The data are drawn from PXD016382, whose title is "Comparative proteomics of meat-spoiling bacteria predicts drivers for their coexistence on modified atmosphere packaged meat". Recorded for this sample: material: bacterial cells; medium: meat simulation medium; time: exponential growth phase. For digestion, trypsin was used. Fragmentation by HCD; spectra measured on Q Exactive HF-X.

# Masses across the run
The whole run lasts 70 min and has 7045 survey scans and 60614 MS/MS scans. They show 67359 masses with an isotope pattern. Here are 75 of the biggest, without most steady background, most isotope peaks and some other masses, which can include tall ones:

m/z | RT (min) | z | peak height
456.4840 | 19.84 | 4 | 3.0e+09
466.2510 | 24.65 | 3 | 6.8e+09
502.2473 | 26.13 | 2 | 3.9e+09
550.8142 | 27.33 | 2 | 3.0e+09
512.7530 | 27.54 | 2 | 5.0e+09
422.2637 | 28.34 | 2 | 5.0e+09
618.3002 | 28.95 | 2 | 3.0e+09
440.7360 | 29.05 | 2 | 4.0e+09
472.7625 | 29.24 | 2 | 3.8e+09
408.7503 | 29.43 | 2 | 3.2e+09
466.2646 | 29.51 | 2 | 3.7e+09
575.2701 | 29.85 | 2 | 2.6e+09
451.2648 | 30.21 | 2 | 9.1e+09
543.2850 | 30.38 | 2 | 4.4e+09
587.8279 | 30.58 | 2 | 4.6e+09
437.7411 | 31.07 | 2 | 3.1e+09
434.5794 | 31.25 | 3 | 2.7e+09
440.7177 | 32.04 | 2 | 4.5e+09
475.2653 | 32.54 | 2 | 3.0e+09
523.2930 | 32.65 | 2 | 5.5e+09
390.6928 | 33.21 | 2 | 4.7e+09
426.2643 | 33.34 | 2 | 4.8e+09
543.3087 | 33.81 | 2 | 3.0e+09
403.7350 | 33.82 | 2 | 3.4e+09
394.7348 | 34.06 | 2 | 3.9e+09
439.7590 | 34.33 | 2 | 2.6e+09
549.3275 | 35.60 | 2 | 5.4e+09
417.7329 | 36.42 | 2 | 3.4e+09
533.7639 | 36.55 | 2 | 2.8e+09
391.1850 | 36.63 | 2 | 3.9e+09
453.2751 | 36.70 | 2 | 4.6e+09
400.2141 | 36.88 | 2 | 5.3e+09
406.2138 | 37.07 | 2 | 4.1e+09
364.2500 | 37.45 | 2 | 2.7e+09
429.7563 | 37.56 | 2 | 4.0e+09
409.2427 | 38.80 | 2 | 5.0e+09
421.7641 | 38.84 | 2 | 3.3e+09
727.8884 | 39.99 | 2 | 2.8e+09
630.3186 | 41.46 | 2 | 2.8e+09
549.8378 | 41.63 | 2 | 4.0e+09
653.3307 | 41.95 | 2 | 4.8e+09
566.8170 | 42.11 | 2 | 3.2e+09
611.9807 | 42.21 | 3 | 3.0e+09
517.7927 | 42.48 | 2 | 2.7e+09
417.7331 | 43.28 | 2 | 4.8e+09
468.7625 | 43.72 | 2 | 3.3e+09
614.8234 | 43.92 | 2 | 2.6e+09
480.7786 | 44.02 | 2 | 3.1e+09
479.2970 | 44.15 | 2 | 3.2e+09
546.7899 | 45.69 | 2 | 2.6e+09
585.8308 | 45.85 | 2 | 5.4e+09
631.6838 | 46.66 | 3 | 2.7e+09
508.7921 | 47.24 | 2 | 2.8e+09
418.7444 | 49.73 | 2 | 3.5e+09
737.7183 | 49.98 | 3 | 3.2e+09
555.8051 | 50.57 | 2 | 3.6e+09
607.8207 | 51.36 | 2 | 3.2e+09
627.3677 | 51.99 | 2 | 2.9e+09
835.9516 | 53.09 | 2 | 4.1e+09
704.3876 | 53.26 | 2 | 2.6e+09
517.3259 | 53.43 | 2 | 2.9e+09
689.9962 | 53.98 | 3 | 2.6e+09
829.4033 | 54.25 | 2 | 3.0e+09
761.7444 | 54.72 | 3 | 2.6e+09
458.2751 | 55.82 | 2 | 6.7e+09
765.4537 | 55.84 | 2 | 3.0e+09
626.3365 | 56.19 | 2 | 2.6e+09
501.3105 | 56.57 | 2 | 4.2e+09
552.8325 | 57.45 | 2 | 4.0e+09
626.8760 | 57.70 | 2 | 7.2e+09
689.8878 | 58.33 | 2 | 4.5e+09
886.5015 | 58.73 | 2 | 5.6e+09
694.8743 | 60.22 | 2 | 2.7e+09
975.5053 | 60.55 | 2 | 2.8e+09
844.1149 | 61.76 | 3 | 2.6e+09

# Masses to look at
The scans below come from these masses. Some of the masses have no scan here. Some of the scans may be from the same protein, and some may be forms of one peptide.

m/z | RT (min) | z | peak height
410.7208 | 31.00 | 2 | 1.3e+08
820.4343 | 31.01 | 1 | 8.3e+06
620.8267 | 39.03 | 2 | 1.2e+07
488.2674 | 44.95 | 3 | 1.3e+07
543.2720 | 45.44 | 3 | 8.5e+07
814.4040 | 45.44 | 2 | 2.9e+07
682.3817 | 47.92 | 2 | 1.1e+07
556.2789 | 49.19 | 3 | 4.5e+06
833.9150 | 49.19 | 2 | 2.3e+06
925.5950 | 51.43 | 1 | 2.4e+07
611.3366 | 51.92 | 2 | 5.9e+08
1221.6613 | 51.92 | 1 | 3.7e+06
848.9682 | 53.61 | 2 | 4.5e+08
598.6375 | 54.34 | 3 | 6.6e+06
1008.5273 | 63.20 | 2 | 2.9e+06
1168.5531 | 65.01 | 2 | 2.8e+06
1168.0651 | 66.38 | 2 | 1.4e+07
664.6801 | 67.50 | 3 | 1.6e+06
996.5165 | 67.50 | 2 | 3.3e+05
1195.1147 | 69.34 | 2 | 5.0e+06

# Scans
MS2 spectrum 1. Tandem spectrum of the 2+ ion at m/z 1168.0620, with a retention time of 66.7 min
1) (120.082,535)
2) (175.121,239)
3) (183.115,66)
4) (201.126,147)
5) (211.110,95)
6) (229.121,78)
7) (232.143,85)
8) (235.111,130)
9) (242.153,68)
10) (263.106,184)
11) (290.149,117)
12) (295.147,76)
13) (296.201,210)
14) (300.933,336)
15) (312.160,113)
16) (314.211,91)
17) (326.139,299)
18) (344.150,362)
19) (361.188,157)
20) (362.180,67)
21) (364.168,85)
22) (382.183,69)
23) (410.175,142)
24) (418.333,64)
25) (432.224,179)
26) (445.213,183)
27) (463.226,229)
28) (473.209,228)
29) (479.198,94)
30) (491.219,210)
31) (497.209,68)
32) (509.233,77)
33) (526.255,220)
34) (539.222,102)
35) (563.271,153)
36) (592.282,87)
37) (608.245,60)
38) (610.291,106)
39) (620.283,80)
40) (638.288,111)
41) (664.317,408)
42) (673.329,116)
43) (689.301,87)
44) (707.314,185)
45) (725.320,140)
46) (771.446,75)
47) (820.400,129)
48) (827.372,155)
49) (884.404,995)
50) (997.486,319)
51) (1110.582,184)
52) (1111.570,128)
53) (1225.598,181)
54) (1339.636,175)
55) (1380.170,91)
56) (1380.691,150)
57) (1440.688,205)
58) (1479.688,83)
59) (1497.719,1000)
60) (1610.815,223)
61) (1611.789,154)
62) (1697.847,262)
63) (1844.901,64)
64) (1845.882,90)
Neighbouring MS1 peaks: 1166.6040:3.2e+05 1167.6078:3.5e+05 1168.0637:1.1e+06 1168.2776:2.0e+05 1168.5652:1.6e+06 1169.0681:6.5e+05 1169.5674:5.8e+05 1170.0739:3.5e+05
Top hit: EVDFFSIGTNDLIGYTMAADR
Confidence: 99%
Competing matches: none found
From: Phosphoenolpyruvate-protein phosphotransferase (ptsP, A0A9Q3SWL9)
Assignments: 1497.72 -> y14; 884.40 -> y8; 120.08 -> imm F; 664.32 -> y6; 344.15 -> b3; 997.49 -> y9; 326.14 -> b3-H2O; 1697.85 -> y16; 175.12 -> y1; 463.23 -> a4; 473.21 -> b4-H2O; 1610.82 -> y15; 491.22 -> b4; 1440.69 -> y13; 707.31 -> b6-H2O; 263.11 -> internal-DF; 1110.58 -> y10; 1225.60 -> y11; 432.22 -> y4; 1339.64 -> y12; 361.19 -> y3; 827.37 -> y7; 563.27 -> y5; 201.13 -> a2; 410.18 -> internal-DFF; 725.32 -> b6; 235.11 -> internal-FS; 820.40 -> b7-H2O; 290.15 -> y2; 638.29 -> b5; 610.29 -> a5; 211.11 -> b2-H2O; 364.17 -> internal-FFS-H2O; 1479.69 -> y14-H2O; 620.28 -> b5-H2O; 229.12 -> b2; 295.15 -> internal-FF; 382.18 -> internal-FFS; 497.21 -> internal-DFFS; 1844.90 -> y17

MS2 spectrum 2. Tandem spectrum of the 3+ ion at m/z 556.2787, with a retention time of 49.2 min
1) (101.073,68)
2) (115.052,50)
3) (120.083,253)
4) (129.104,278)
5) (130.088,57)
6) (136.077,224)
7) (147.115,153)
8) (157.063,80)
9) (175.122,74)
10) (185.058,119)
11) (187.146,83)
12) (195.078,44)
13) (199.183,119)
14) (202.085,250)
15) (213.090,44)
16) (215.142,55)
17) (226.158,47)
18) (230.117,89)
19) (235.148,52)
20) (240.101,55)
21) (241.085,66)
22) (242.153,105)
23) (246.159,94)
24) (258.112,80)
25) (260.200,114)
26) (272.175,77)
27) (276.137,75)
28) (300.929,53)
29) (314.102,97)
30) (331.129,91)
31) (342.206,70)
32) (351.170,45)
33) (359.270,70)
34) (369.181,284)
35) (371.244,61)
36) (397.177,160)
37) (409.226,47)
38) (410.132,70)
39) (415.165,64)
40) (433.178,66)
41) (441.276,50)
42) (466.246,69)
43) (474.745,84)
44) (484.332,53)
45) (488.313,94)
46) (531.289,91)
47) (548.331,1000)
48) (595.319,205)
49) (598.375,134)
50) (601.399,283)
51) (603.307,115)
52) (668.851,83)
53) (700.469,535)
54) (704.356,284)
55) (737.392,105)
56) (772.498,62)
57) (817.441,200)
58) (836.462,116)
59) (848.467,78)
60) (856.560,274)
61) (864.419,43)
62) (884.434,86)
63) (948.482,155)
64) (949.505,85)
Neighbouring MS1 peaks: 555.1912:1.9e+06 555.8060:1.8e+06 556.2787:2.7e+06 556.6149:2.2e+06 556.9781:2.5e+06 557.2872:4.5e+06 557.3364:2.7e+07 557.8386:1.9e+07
Top hit: SNEFGALMITHYQR
Confidence: 99%
Competing matches: none found
From: Fe-S cluster assembly ATPase SufC (sufC, A0AB35G1G2)
Assignments: 704.36 -> y5; 120.08 -> imm F; 202.09 -> b2; 136.08 -> imm Y; 595.32 -> y10++; 817.44 -> y6; 948.48 -> y7; 185.06 -> b2-NH3; 603.31 -> y4; 242.15 -> internal-GAL; 314.10 -> b3-NH3; 531.29 -> y8++; 331.13 -> b3; 474.75 -> y7++; 668.85 -> y11++; 276.14 -> internal-FGA; 175.12 -> y1; 466.25 -> y3; 101.07 -> imm Q; 409.23 -> y6++

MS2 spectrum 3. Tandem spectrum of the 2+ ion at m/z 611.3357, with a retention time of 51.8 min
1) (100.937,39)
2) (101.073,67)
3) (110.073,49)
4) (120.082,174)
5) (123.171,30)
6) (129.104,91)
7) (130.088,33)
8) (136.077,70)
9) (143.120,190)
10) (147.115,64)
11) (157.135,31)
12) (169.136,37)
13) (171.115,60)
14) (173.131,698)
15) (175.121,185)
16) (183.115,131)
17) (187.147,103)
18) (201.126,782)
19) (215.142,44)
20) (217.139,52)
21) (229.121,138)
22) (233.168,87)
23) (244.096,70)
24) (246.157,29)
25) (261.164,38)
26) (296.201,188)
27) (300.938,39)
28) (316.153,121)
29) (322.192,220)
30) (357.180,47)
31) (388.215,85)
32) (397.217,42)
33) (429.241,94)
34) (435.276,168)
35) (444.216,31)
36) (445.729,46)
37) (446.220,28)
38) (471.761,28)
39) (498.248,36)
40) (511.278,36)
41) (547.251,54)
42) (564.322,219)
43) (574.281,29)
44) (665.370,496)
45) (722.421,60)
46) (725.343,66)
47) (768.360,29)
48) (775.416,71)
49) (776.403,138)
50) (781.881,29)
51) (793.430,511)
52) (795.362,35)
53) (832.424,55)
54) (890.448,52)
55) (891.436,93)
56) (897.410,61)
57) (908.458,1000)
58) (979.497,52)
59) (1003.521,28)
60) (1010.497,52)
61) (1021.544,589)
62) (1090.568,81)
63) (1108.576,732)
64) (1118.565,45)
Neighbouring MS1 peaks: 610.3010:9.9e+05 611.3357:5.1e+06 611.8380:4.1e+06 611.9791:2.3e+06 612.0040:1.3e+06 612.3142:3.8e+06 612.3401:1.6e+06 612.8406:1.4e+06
Top hit: ISLDQTEIFR
Confidence: 99%
Competing matches: none found
From: Phosphoenolpyruvate-protein phosphotransferase (ptsP, A0A9Q3SWL9)
Assignments: 908.46 -> y7; 201.13 -> b2; 1108.58 -> y9; 173.13 -> a2; 1021.54 -> y8; 793.43 -> y6; 665.37 -> y5; 322.19 -> y2; 564.32 -> y4; 296.20 -> b3-H2O; 175.12 -> y1; 120.08 -> imm F; 435.28 -> y3; 229.12 -> internal-LD; 776.40 -> y6-NH3; 183.12 -> b2-H2O; 316.15 -> internal-SLD; 429.24 -> b4; 891.44 -> y7-NH3; 233.17 -> internal-IF-CO; 388.22 -> y6-H2O++; 1090.57 -> y9-H2O; 775.42 -> y6-H2O; 244.10 -> internal-DQ; 101.07 -> imm Q; 890.45 -> y7-H2O; 357.18 -> internal-LDQ; 445.73 -> y7-H2O++; 397.22 -> y6++; 261.16 -> internal-IF; 511.28 -> y8++; 444.22 -> internal-SLDQ; 446.22 -> y7-NH3++

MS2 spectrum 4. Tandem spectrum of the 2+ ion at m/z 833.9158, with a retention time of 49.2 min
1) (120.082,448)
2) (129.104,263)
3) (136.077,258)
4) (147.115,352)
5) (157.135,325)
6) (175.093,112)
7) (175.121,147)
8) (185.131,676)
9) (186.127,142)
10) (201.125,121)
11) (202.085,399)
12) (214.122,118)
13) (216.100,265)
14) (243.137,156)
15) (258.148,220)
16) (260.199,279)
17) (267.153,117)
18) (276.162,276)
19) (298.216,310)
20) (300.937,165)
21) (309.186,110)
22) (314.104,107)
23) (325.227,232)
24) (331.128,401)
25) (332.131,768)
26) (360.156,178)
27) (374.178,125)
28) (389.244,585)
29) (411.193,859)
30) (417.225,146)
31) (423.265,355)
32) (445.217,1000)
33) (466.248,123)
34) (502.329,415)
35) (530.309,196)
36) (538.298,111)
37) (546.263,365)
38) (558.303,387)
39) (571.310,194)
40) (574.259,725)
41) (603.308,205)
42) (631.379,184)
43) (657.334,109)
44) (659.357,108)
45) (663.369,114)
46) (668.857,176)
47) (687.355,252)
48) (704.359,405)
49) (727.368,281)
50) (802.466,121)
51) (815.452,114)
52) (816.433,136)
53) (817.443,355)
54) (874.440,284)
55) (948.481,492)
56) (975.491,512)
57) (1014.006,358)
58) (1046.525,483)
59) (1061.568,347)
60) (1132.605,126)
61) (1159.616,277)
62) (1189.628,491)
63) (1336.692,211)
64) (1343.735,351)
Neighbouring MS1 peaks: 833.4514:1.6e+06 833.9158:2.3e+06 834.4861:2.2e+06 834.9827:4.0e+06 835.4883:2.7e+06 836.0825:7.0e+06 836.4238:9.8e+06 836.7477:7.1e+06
Same neutral mass as scan 2, in a different charge state and at about the same time. Shared peaks include scan 2's b3, y1, y3, y4, y5, y6, y7 and y11++.
Top hit: SNEFGALMITHYQR
Confidence: 99%
Competing matches: none found
From: Fe-S cluster assembly ATPase SufC (sufC, A0AB35G1G2)
Assignments: 948.48 -> y7; 1189.63 -> y10; 120.08 -> imm F; 704.36 -> y5; 331.13 -> b3; 202.09 -> b2; 817.44 -> y6; 1061.57 -> y8; 136.08 -> imm Y; 1336.69 -> y11; 603.31 -> y4; 668.86 -> y11++; 175.12 -> y1; 1132.61 -> y9; 466.25 -> y3; 314.10 -> b3-NH3

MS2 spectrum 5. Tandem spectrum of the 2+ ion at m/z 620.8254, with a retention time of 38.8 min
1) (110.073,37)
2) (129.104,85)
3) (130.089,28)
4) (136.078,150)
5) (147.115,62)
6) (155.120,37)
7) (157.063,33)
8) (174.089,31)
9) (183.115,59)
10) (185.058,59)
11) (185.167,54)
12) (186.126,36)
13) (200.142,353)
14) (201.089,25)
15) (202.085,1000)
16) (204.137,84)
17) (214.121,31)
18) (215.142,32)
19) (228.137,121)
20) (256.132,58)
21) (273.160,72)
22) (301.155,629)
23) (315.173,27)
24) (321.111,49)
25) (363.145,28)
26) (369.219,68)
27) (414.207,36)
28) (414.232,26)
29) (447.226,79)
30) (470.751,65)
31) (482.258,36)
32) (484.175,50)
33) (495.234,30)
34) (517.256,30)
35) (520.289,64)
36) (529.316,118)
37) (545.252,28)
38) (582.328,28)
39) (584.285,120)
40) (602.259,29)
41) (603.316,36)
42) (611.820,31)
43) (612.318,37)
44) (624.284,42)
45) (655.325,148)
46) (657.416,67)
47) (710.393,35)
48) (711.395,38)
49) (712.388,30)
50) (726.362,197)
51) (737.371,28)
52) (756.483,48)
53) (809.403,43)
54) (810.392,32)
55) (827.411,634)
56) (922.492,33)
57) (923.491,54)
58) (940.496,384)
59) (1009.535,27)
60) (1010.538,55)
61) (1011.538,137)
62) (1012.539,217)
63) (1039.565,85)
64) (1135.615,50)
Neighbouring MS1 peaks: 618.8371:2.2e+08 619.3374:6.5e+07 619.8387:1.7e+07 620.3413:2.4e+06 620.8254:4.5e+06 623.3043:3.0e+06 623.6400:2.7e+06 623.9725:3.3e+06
Top hit: SNVITAAHNEGK
Confidence: 99%
Competing matches: none found
From: Phosphoenolpyruvate-protein phosphotransferase (ptsP, A0A9Q3SWL9)
Assignments: 202.09 -> b2; 827.41 -> y8; 301.16 -> b3; 940.50 -> y9; 726.36 -> y7; 655.33 -> y6; 584.29 -> y5; 129.10 -> y1-H2O; 1039.57 -> y10; 204.14 -> y2; 447.23 -> y4; 273.16 -> a3; 470.75 -> y9++; 520.29 -> y10++; 147.12 -> y1; 185.06 -> b2-NH3; 809.40 -> y8-H2O; 110.07 -> imm H; 612.32 -> precursor-NH3++; 186.13 -> y2-H2O; 414.21 -> y8++; 922.49 -> y9-H2O; 810.39 -> y8-NH3; 215.14 -> internal-IT; 611.82 -> precursor-H2O++; 174.09 -> a2; 214.12 -> internal-NV; 130.09 -> y1-NH3; 315.17 -> y3-H2O

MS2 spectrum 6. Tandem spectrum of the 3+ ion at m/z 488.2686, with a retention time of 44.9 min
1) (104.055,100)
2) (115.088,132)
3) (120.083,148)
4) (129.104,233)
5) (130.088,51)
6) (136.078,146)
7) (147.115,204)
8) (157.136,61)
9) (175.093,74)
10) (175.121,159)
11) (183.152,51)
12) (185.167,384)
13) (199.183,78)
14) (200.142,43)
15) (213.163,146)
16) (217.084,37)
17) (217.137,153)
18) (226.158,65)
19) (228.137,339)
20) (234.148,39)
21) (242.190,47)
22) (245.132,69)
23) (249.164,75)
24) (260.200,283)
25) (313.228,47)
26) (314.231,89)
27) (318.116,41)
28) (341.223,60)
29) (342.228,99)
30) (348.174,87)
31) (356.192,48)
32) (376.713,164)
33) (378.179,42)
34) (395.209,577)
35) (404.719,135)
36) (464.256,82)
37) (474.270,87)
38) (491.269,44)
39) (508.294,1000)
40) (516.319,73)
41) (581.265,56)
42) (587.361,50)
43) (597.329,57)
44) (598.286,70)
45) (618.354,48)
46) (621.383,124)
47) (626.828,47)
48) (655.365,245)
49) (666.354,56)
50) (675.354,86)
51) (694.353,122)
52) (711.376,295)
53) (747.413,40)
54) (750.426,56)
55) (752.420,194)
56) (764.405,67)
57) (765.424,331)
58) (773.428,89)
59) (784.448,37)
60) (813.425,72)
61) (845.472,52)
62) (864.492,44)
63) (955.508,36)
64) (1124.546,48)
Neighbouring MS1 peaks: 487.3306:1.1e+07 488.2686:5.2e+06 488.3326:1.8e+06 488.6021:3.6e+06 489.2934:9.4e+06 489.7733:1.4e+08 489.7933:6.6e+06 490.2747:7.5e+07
Top hit: LPKEENPFLGYR
Confidence: 99%
Competing matches: none found
From: Phosphoenolpyruvate-protein phosphotransferase (ptsP, A0A9Q3SWL9)
Assignments: 508.29 -> y4; 395.21 -> y3; 711.38 -> b6; 655.37 -> y5; 752.42 -> y6; 376.71 -> y6++; 175.12 -> y1; 217.14 -> internal-PF-CO; 120.08 -> imm F; 136.08 -> imm Y; 404.72 -> b7++; 694.35 -> b6-NH3; 675.35 -> y11++; 245.13 -> internal-PF; 226.16 -> internal-PK; 597.33 -> b5; 666.35 -> y11-H2O++; 183.15 -> a2; 356.19 -> b6++; 1124.55 -> y9; 626.83 -> y10++; 491.27 -> y4-NH3; 378.18 -> y3-NH3; 955.51 -> b8

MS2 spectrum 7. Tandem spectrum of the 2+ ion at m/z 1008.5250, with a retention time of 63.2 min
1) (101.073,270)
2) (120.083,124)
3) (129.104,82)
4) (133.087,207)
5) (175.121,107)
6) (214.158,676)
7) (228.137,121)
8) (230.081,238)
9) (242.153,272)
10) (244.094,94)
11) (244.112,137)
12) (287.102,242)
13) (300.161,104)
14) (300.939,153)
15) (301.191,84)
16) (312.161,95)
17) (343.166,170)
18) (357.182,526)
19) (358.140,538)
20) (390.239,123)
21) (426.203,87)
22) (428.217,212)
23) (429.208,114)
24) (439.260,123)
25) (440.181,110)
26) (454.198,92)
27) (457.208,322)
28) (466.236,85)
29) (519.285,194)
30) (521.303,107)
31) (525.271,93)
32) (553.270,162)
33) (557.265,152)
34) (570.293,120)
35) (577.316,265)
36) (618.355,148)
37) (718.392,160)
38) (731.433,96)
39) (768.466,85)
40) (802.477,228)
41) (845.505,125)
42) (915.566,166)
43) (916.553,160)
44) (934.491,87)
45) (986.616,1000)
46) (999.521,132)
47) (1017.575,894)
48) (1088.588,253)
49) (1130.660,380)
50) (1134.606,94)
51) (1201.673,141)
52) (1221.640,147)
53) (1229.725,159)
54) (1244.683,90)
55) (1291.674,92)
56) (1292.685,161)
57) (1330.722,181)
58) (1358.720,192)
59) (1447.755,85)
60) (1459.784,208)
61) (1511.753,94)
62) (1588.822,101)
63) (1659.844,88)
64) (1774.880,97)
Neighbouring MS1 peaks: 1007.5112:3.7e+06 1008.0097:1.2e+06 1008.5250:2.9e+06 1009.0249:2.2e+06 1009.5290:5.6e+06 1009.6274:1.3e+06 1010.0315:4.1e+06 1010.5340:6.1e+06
Top hit: (cam)-ALDAETNDDVIALVEAATK
Confidence: 70%
Competing matches: none found
From: Phosphoenolpyruvate-protein phosphotransferase (ptsP, A0A9Q3SWL9), if the peptide is right
Assignments: 214.16 -> a2; 357.18 -> b3; 242.15 -> b2; 101.07 -> a1; 802.48 -> y8; 428.22 -> b4; 1459.78 -> y14; 519.29 -> y5; 1358.72 -> y13; 915.57 -> y9; 557.27 -> b5; 618.36 -> y6; 999.52 -> precursor-H2O++; 390.24 -> y4; 300.16 -> internal-LDA; 1588.82 -> y15; 1774.88 -> y17; 731.43 -> y7; 1244.68 -> y12; 1659.84 -> y16; 301.19 -> y3-H2O; 129.10 -> y1-H2O

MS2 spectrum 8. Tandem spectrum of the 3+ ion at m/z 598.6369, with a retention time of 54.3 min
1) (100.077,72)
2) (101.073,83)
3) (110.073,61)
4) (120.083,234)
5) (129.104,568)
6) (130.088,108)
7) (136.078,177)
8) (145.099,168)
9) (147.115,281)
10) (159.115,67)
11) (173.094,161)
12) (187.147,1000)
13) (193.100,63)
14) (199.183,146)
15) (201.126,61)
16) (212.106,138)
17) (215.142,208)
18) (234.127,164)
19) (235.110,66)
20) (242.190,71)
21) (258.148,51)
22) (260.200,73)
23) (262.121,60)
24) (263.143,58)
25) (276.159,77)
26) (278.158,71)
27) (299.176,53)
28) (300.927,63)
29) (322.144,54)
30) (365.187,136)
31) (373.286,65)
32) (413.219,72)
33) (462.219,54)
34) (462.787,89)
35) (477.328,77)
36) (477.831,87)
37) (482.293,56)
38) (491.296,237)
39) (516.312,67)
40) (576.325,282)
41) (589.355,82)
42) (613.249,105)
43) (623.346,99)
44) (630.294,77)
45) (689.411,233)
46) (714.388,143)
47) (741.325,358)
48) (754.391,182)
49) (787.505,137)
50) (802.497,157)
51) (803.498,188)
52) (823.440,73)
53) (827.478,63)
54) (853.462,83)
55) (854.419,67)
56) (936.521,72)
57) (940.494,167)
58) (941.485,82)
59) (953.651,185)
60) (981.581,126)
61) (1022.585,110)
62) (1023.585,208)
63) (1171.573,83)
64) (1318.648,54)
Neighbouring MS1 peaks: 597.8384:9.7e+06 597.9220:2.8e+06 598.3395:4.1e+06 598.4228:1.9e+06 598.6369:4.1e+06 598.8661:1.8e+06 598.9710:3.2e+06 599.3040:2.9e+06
Top hit: RPEDDQISVMSFIEK
Confidence: 85%
Competing matches: none found
Assignments: 129.10 -> y1-H2O; 741.33 -> b6; 147.12 -> y1; 120.08 -> imm F; 754.39 -> y6; 940.49 -> y8; 130.09 -> y1-NH3; 623.35 -> y5; 853.46 -> y7; 101.07 -> imm Q; 276.16 -> y2; 854.42 -> b7; 462.22 -> b8-H2O++; 258.15 -> y2-H2O

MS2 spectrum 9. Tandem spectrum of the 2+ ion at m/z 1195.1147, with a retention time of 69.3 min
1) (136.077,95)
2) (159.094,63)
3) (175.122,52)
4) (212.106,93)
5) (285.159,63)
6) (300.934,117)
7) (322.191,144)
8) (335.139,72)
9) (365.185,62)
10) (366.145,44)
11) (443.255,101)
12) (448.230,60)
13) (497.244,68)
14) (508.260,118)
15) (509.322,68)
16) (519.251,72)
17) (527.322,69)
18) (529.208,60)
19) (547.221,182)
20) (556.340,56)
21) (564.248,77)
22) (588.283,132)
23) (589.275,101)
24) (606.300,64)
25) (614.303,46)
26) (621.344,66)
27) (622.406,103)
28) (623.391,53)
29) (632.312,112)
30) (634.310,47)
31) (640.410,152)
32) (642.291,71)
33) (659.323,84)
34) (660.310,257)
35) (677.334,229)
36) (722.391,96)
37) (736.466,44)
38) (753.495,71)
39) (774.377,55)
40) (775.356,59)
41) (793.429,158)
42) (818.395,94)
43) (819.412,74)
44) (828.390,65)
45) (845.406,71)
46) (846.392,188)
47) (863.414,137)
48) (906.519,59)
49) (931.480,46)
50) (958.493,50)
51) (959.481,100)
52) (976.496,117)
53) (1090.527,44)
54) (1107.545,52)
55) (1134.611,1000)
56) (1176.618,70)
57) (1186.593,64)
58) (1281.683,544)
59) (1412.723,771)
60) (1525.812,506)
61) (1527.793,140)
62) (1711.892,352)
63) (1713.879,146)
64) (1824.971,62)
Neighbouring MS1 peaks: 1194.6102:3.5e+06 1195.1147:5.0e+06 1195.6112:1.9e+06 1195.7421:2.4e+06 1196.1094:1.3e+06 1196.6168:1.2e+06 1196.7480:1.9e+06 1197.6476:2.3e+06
Top hit: ASAYGNLWIMFPMIATLGEFR as its M+1 isotope
Confidence: 99%
Competing matches: none found
From: Phosphoenolpyruvate-protein phosphotransferase (ptsP, A0A9Q3SWL9)
Assignments: 1134.61 -> y10; 1412.72 -> y12; 1281.68 -> y11; 1525.81 -> y13; 1711.89 -> y14; 660.31 -> b7-NH3; 677.33 -> b7; 846.39 -> b8-NH3; 547.22 -> b6-NH3; 793.43 -> y7; 322.19 -> y2; 863.41 -> b8; 508.26 -> y4; 976.50 -> b9; 959.48 -> b9-NH3; 722.39 -> y6; 136.08 -> imm Y; 212.11 -> b3-H2O; 659.32 -> b7-H2O; 564.25 -> b6; 335.14 -> internal-YGN; 845.41 -> b8-H2O; 621.34 -> y5; 285.16 -> internal-GNL; 159.09 -> imm W; 1824.97 -> y15; 906.52 -> y8; 175.12 -> y1; 1107.55 -> b10; 958.49 -> b9-H2O

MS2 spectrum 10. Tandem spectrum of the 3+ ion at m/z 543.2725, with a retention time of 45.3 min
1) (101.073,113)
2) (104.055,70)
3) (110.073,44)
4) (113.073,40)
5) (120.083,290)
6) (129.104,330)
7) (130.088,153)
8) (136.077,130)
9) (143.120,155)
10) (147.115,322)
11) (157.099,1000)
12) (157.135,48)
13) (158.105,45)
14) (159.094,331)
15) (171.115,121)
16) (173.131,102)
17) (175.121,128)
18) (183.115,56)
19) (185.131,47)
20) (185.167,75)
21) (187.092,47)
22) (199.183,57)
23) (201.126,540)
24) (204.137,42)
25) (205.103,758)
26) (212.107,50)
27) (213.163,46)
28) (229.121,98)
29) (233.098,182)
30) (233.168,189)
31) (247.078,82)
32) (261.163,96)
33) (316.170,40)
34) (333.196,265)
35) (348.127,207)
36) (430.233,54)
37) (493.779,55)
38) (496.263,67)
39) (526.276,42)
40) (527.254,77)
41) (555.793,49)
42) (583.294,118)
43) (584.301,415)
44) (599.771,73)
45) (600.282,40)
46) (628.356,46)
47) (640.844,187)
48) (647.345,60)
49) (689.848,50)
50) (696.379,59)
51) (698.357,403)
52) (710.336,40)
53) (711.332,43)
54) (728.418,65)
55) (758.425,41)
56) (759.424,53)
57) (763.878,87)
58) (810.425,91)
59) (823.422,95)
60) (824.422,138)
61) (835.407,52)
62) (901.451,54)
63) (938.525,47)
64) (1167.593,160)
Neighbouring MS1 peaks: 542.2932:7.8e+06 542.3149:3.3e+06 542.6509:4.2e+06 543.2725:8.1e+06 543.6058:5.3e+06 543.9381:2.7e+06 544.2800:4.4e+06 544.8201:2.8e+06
Top hit: TMDIGGDKNLSYWK
Confidence: 99%
Competing matches: none found
From: Phosphoenolpyruvate-protein phosphotransferase (ptsP, A0A9Q3SWL9)
Assignments: 205.10 -> a2; 201.13 -> internal-LS; 584.30 -> y10++; 698.36 -> y12++; 159.09 -> imm W; 129.10 -> y1-H2O; 147.12 -> y1; 333.20 -> y2; 348.13 -> b3; 640.84 -> y11++; 233.10 -> b2; 1167.59 -> y10; 143.12 -> internal-IG-CO; 130.09 -> y1-NH3; 136.08 -> imm Y; 171.12 -> internal-IG; 583.29 -> y4; 173.13 -> internal-LS-CO; 229.12 -> internal-DI; 810.43 -> y6; 763.88 -> y13++; 247.08 -> internal-MD; 104.06 -> imm M; 496.26 -> y3; 696.38 -> y5; 183.12 -> internal-LS-H2O; 689.85 -> y12-NH3++; 555.79 -> y9++; 938.53 -> y7; 316.17 -> y2-NH3

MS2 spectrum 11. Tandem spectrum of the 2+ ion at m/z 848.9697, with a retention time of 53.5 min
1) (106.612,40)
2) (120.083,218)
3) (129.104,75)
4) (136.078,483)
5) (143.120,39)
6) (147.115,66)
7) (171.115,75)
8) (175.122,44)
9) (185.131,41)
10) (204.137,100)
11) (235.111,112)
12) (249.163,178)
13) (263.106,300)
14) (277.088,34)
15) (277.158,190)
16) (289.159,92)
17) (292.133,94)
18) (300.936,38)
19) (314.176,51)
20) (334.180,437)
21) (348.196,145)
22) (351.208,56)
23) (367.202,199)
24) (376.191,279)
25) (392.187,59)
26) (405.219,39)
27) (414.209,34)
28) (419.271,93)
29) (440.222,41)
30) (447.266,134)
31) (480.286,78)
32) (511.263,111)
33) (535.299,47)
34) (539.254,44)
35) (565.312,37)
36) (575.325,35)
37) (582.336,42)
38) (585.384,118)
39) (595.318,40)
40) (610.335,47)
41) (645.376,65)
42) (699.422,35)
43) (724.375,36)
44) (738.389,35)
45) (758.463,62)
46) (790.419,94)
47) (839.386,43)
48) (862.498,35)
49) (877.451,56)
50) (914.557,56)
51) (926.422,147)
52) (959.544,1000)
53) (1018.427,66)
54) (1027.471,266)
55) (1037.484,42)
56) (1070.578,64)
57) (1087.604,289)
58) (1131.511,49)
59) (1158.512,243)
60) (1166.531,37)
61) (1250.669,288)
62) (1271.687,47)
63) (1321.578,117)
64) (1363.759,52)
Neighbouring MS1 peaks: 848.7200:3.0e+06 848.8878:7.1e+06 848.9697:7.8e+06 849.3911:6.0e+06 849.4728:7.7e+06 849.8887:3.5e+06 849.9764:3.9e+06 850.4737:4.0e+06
Top hit: VAYLYQPYNPSILR
Confidence: 99%
Competing matches: none found
From: Phosphoenolpyruvate-protein phosphotransferase (ptsP, A0A9Q3SWL9)
Assignments: 959.54 -> y8; 136.08 -> imm Y; 334.18 -> b3; 1087.60 -> y9; 1250.67 -> y10; 277.16 -> internal-YL; 249.16 -> internal-YL-CO; 348.20 -> internal-AYL; 447.27 -> b4; 585.38 -> y5; 235.11 -> internal-AY; 511.26 -> internal-AYLY; 292.13 -> internal-YQ; 419.27 -> a4; 171.12 -> b2; 1070.58 -> y9-NH3; 1363.76 -> y11; 610.34 -> b5; 535.30 -> y9-H2O++; 175.12 -> y1; 582.34 -> a5; 440.22 -> internal-YLY; 405.22 -> internal-LYQ; 143.12 -> a2; 738.39 -> b6; 862.50 -> y7; 699.42 -> y6
Probably co-isolated: FDLYMTSDEDIYGK/2 at m/z 848.89, with 147.12 -> y1; 204.14 -> y2; 263.11 -> b2; 367.20 -> y3; 376.19 -> b3; 480.29 -> y4; 539.25 -> b4; 595.32 -> y5; 839.39 -> y7; 926.42 -> y8; 1027.47 -> y9; 1158.51 -> y10; 1321.58 -> y11

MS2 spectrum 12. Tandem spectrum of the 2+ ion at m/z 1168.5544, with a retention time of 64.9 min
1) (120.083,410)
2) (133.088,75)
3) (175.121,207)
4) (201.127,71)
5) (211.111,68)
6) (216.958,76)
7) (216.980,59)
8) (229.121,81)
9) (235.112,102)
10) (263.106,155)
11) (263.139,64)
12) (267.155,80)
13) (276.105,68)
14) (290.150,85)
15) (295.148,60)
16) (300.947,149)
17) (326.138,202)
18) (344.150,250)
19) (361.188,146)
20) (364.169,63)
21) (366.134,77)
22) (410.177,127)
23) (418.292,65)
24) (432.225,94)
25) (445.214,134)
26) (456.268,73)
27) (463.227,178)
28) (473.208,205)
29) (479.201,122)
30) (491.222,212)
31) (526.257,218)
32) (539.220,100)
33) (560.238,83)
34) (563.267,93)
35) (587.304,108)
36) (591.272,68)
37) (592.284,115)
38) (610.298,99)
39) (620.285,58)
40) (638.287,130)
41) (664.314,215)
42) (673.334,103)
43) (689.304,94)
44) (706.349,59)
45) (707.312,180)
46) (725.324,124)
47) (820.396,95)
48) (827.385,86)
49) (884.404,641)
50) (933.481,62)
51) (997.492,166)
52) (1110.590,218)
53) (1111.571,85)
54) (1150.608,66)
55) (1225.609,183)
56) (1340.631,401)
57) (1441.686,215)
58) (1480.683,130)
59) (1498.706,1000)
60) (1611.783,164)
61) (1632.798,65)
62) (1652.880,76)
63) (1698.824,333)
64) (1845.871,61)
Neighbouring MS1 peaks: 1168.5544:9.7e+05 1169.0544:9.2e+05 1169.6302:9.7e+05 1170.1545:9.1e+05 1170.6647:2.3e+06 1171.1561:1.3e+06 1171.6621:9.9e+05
Compared with scan 1, the neutral mass is about 0.98 Da heavier. The peaks in common include that scan's y3, y4, y5, y6, y7, y8, y9 and y11. Shifted by that mass: scan 1's y12 to 1340.63, y13 to 1441.69, y14 to 1498.71, y15 to 1611.78, y16 to 1698.82.
Top hit: EVDFFSIGTN(deam)DLIGYTMAADR
Confidence: 99%
Competing matches: none found
From: Phosphoenolpyruvate-protein phosphotransferase (ptsP, A0A9Q3SWL9)
Assignments: 1498.71 -> y14; 884.40 -> y8; 120.08 -> imm F; 1340.63 -> y12; 1698.82 -> y16; 344.15 -> b3; 664.31 -> y6; 1441.69 -> y13; 491.22 -> b4; 175.12 -> y1; 473.21 -> b4-H2O; 326.14 -> b3-H2O; 1225.61 -> y11; 707.31 -> b6-H2O; 463.23 -> a4; 997.49 -> y9; 1611.78 -> y15; 263.11 -> internal-DF; 361.19 -> y3; 1480.68 -> y14-H2O; 638.29 -> b5; 410.18 -> internal-DFF; 725.32 -> b6; 235.11 -> internal-FS; 610.30 -> a5; 820.40 -> b7-H2O; 432.23 -> y4; 563.27 -> y5; 827.39 -> y7; 290.15 -> y2; 229.12 -> b2; 267.16 -> internal-FF-CO; 201.13 -> a2; 211.11 -> b2-H2O; 295.15 -> internal-FF; 620.29 -> b5-H2O

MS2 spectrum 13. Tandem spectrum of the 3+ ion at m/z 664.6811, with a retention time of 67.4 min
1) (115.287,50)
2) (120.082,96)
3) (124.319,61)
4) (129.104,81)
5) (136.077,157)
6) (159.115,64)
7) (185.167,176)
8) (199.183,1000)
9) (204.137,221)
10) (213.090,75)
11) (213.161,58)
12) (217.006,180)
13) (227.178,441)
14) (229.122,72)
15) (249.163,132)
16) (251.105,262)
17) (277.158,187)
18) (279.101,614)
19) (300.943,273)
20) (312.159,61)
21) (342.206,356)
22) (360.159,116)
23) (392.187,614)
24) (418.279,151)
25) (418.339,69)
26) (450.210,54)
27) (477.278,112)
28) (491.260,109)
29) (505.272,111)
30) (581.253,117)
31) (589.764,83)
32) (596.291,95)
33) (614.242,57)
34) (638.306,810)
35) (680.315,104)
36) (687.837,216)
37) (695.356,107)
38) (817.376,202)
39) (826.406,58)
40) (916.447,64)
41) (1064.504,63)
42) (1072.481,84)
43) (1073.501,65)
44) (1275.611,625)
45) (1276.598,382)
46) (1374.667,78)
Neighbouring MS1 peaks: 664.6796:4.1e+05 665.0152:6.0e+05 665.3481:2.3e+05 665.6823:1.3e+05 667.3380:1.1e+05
Top hit: LLDYIVPDFVHVMMDGK
Confidence: 99%
Competing matches: none found
From: Fe-S cluster assembly ATPase SufC (sufC, A0AB35G1G2)
Assignments: 199.18 -> a2; 638.31 -> y11++; 1275.61 -> y11; 392.19 -> internal-LDY; 279.10 -> internal-DY; 227.18 -> b2; 342.21 -> b3; 251.11 -> internal-DY-CO; 204.14 -> y2; 687.84 -> y12++; 817.38 -> y7; 277.16 -> internal-YI; 185.17 -> internal-IV-CO; 136.08 -> imm Y; 249.16 -> internal-YI-CO; 581.25 -> y5; 360.16 -> internal-PDF; 477.28 -> a4; 505.27 -> b4; 695.36 -> internal-PDFVHV; 680.32 -> y6; 120.08 -> imm F; 596.29 -> internal-PDFVH; 129.10 -> y1-H2O; 1374.67 -> y12; 213.09 -> internal-PD; 229.12 -> internal-LD; 916.45 -> y8; 312.16 -> internal-VPD; 213.16 -> internal-IV; 450.21 -> y4

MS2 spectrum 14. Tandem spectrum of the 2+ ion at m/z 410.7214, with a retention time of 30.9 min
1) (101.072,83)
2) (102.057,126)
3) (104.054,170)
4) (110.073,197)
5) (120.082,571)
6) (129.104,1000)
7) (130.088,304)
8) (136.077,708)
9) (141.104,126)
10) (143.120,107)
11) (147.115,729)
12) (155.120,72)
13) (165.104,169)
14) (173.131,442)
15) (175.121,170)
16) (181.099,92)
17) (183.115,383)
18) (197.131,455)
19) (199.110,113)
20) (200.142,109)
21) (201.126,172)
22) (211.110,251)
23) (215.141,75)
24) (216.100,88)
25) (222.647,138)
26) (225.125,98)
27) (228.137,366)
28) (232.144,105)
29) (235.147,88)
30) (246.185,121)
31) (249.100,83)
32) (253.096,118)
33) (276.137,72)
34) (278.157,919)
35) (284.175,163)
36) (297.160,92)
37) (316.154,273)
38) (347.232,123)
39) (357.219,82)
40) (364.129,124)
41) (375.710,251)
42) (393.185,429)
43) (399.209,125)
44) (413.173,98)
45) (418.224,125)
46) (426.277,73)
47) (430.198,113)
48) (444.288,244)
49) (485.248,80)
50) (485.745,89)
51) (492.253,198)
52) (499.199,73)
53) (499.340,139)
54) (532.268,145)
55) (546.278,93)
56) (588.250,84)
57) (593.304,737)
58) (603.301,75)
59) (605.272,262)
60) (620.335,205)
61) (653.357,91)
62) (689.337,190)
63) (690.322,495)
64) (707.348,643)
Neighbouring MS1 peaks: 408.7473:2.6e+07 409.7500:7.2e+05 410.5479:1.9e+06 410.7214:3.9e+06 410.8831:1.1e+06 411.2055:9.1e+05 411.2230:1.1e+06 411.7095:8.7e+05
Top hit: LNTVDMK
Confidence: 99%
Competing matches: none found
From: Phosphoenolpyruvate-protein phosphotransferase (ptsP, A0A9Q3SWL9)
Assignments: 129.10 -> y1-H2O; 278.16 -> y2; 593.30 -> y5; 147.12 -> y1; 707.35 -> y6; 690.32 -> y6-NH3; 393.19 -> y3; 228.14 -> b2; 130.09 -> y1-NH3; 316.15 -> internal-TVD; 211.11 -> b2-NH3; 492.25 -> y4; 689.34 -> y6-H2O; 104.05 -> imm M; 430.20 -> internal-NTVD; 200.14 -> a2

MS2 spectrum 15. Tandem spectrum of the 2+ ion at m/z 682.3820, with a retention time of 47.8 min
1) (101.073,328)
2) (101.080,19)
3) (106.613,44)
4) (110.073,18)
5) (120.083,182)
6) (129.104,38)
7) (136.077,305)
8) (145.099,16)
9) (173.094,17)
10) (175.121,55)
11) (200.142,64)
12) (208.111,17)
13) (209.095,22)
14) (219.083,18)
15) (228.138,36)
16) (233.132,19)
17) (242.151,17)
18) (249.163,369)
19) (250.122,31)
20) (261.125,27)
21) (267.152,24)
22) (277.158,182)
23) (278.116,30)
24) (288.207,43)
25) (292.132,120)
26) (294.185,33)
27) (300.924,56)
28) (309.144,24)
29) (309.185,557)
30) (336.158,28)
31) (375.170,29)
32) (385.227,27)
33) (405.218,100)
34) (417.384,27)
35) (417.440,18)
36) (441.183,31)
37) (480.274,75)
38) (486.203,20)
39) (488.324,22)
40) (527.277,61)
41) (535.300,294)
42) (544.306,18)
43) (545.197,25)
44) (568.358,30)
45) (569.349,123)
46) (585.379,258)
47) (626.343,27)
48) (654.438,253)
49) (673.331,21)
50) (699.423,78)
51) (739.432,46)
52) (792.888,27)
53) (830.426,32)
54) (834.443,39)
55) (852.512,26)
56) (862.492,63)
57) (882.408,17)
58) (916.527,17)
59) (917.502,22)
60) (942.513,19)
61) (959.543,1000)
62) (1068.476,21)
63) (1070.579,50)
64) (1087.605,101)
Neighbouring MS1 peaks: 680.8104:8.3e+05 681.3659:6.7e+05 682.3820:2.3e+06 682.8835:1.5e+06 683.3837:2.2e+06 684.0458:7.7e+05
Relative to scan 11, the neutral mass is about 333.18 Da lighter. Recurring here: scan 11's y1, y5, y6, y7, y8 and y9. Moved by the same mass: scan 11's b5 to 277.16 (b2 here), b6 to 405.22 (b3 here).
Top hit: LYQPYNPSILR
Confidence: 99%
Competing matches: none found
From: Phosphoenolpyruvate-protein phosphotransferase (ptsP, A0A9Q3SWL9)
Assignments: 959.54 -> y8; 249.16 -> a2; 101.07 -> imm Q; 136.08 -> imm Y; 535.30 -> y9-H2O++; 585.38 -> y5; 277.16 -> b2; 292.13 -> internal-YQ; 1087.61 -> y9; 405.22 -> b3; 699.42 -> y6; 480.27 -> y8++; 862.49 -> y7; 175.12 -> y1; 1070.58 -> y9-NH3; 288.21 -> y2; 250.12 -> internal-YN-CO; 568.36 -> y5-NH3; 278.12 -> internal-YN; 375.17 -> internal-PYN; 261.13 -> internal-PY; 488.32 -> y4; 942.51 -> y8-NH3; 233.13 -> internal-PY-CO; 544.31 -> y9++

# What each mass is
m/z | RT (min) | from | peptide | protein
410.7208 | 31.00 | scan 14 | LNTVDMK | ptsP
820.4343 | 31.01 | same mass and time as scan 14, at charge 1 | LNTVDMK | ptsP
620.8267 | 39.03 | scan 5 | SNVITAAHNEGK | ptsP
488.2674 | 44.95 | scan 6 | LPKEENPFLGYR | ptsP
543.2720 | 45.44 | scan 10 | TMDIGGDKNLSYWK | ptsP
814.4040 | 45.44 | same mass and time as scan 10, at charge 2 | TMDIGGDKNLSYWK | ptsP
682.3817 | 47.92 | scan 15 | LYQPYNPSILR | ptsP
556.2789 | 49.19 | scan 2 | SNEFGALMITHYQR | sufC
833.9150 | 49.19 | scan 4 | SNEFGALMITHYQR | sufC
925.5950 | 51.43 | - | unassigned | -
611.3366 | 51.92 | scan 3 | ISLDQTEIFR | ptsP
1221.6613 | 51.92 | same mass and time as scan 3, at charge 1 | ISLDQTEIFR | ptsP
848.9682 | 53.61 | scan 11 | VAYLYQPYNPSILR | ptsP
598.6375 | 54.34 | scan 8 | RPEDDQISVMSFIEK | -
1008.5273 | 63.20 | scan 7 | (cam)-ALDAETNDDVIALVEAATK (uncertain) | ptsP, if the peptide is right
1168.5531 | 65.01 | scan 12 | EVDFFSIGTN(deam)DLIGYTMAADR | ptsP
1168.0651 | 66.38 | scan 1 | EVDFFSIGTNDLIGYTMAADR | ptsP
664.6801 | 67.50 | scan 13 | LLDYIVPDFVHVMMDGK | sufC
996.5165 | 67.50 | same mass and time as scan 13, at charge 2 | LLDYIVPDFVHVMMDGK | sufC
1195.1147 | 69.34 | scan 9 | ASAYGNLWIMFPMIATLGEFR as its M+1 isotope | ptsP

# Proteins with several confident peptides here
- Scans 1, 3, 5, 6, 9, 10, 11, 12, 14 and 15: 9 peptides of Phosphoenolpyruvate-protein phosphotransferase (ptsP, A0A9Q3SWL9). These scans cover residues 335-360, 364-373, 382-402, 446-466, 471-484, 487-498 and 541-547 of its 571 residues. Scan 7 may belong here too.
- Scans 2, 4 and 13: 2 peptides of Fe-S cluster assembly ATPase SufC (sufC, A0AB35G1G2). These scans cover residues 193-223 of its 266 residues.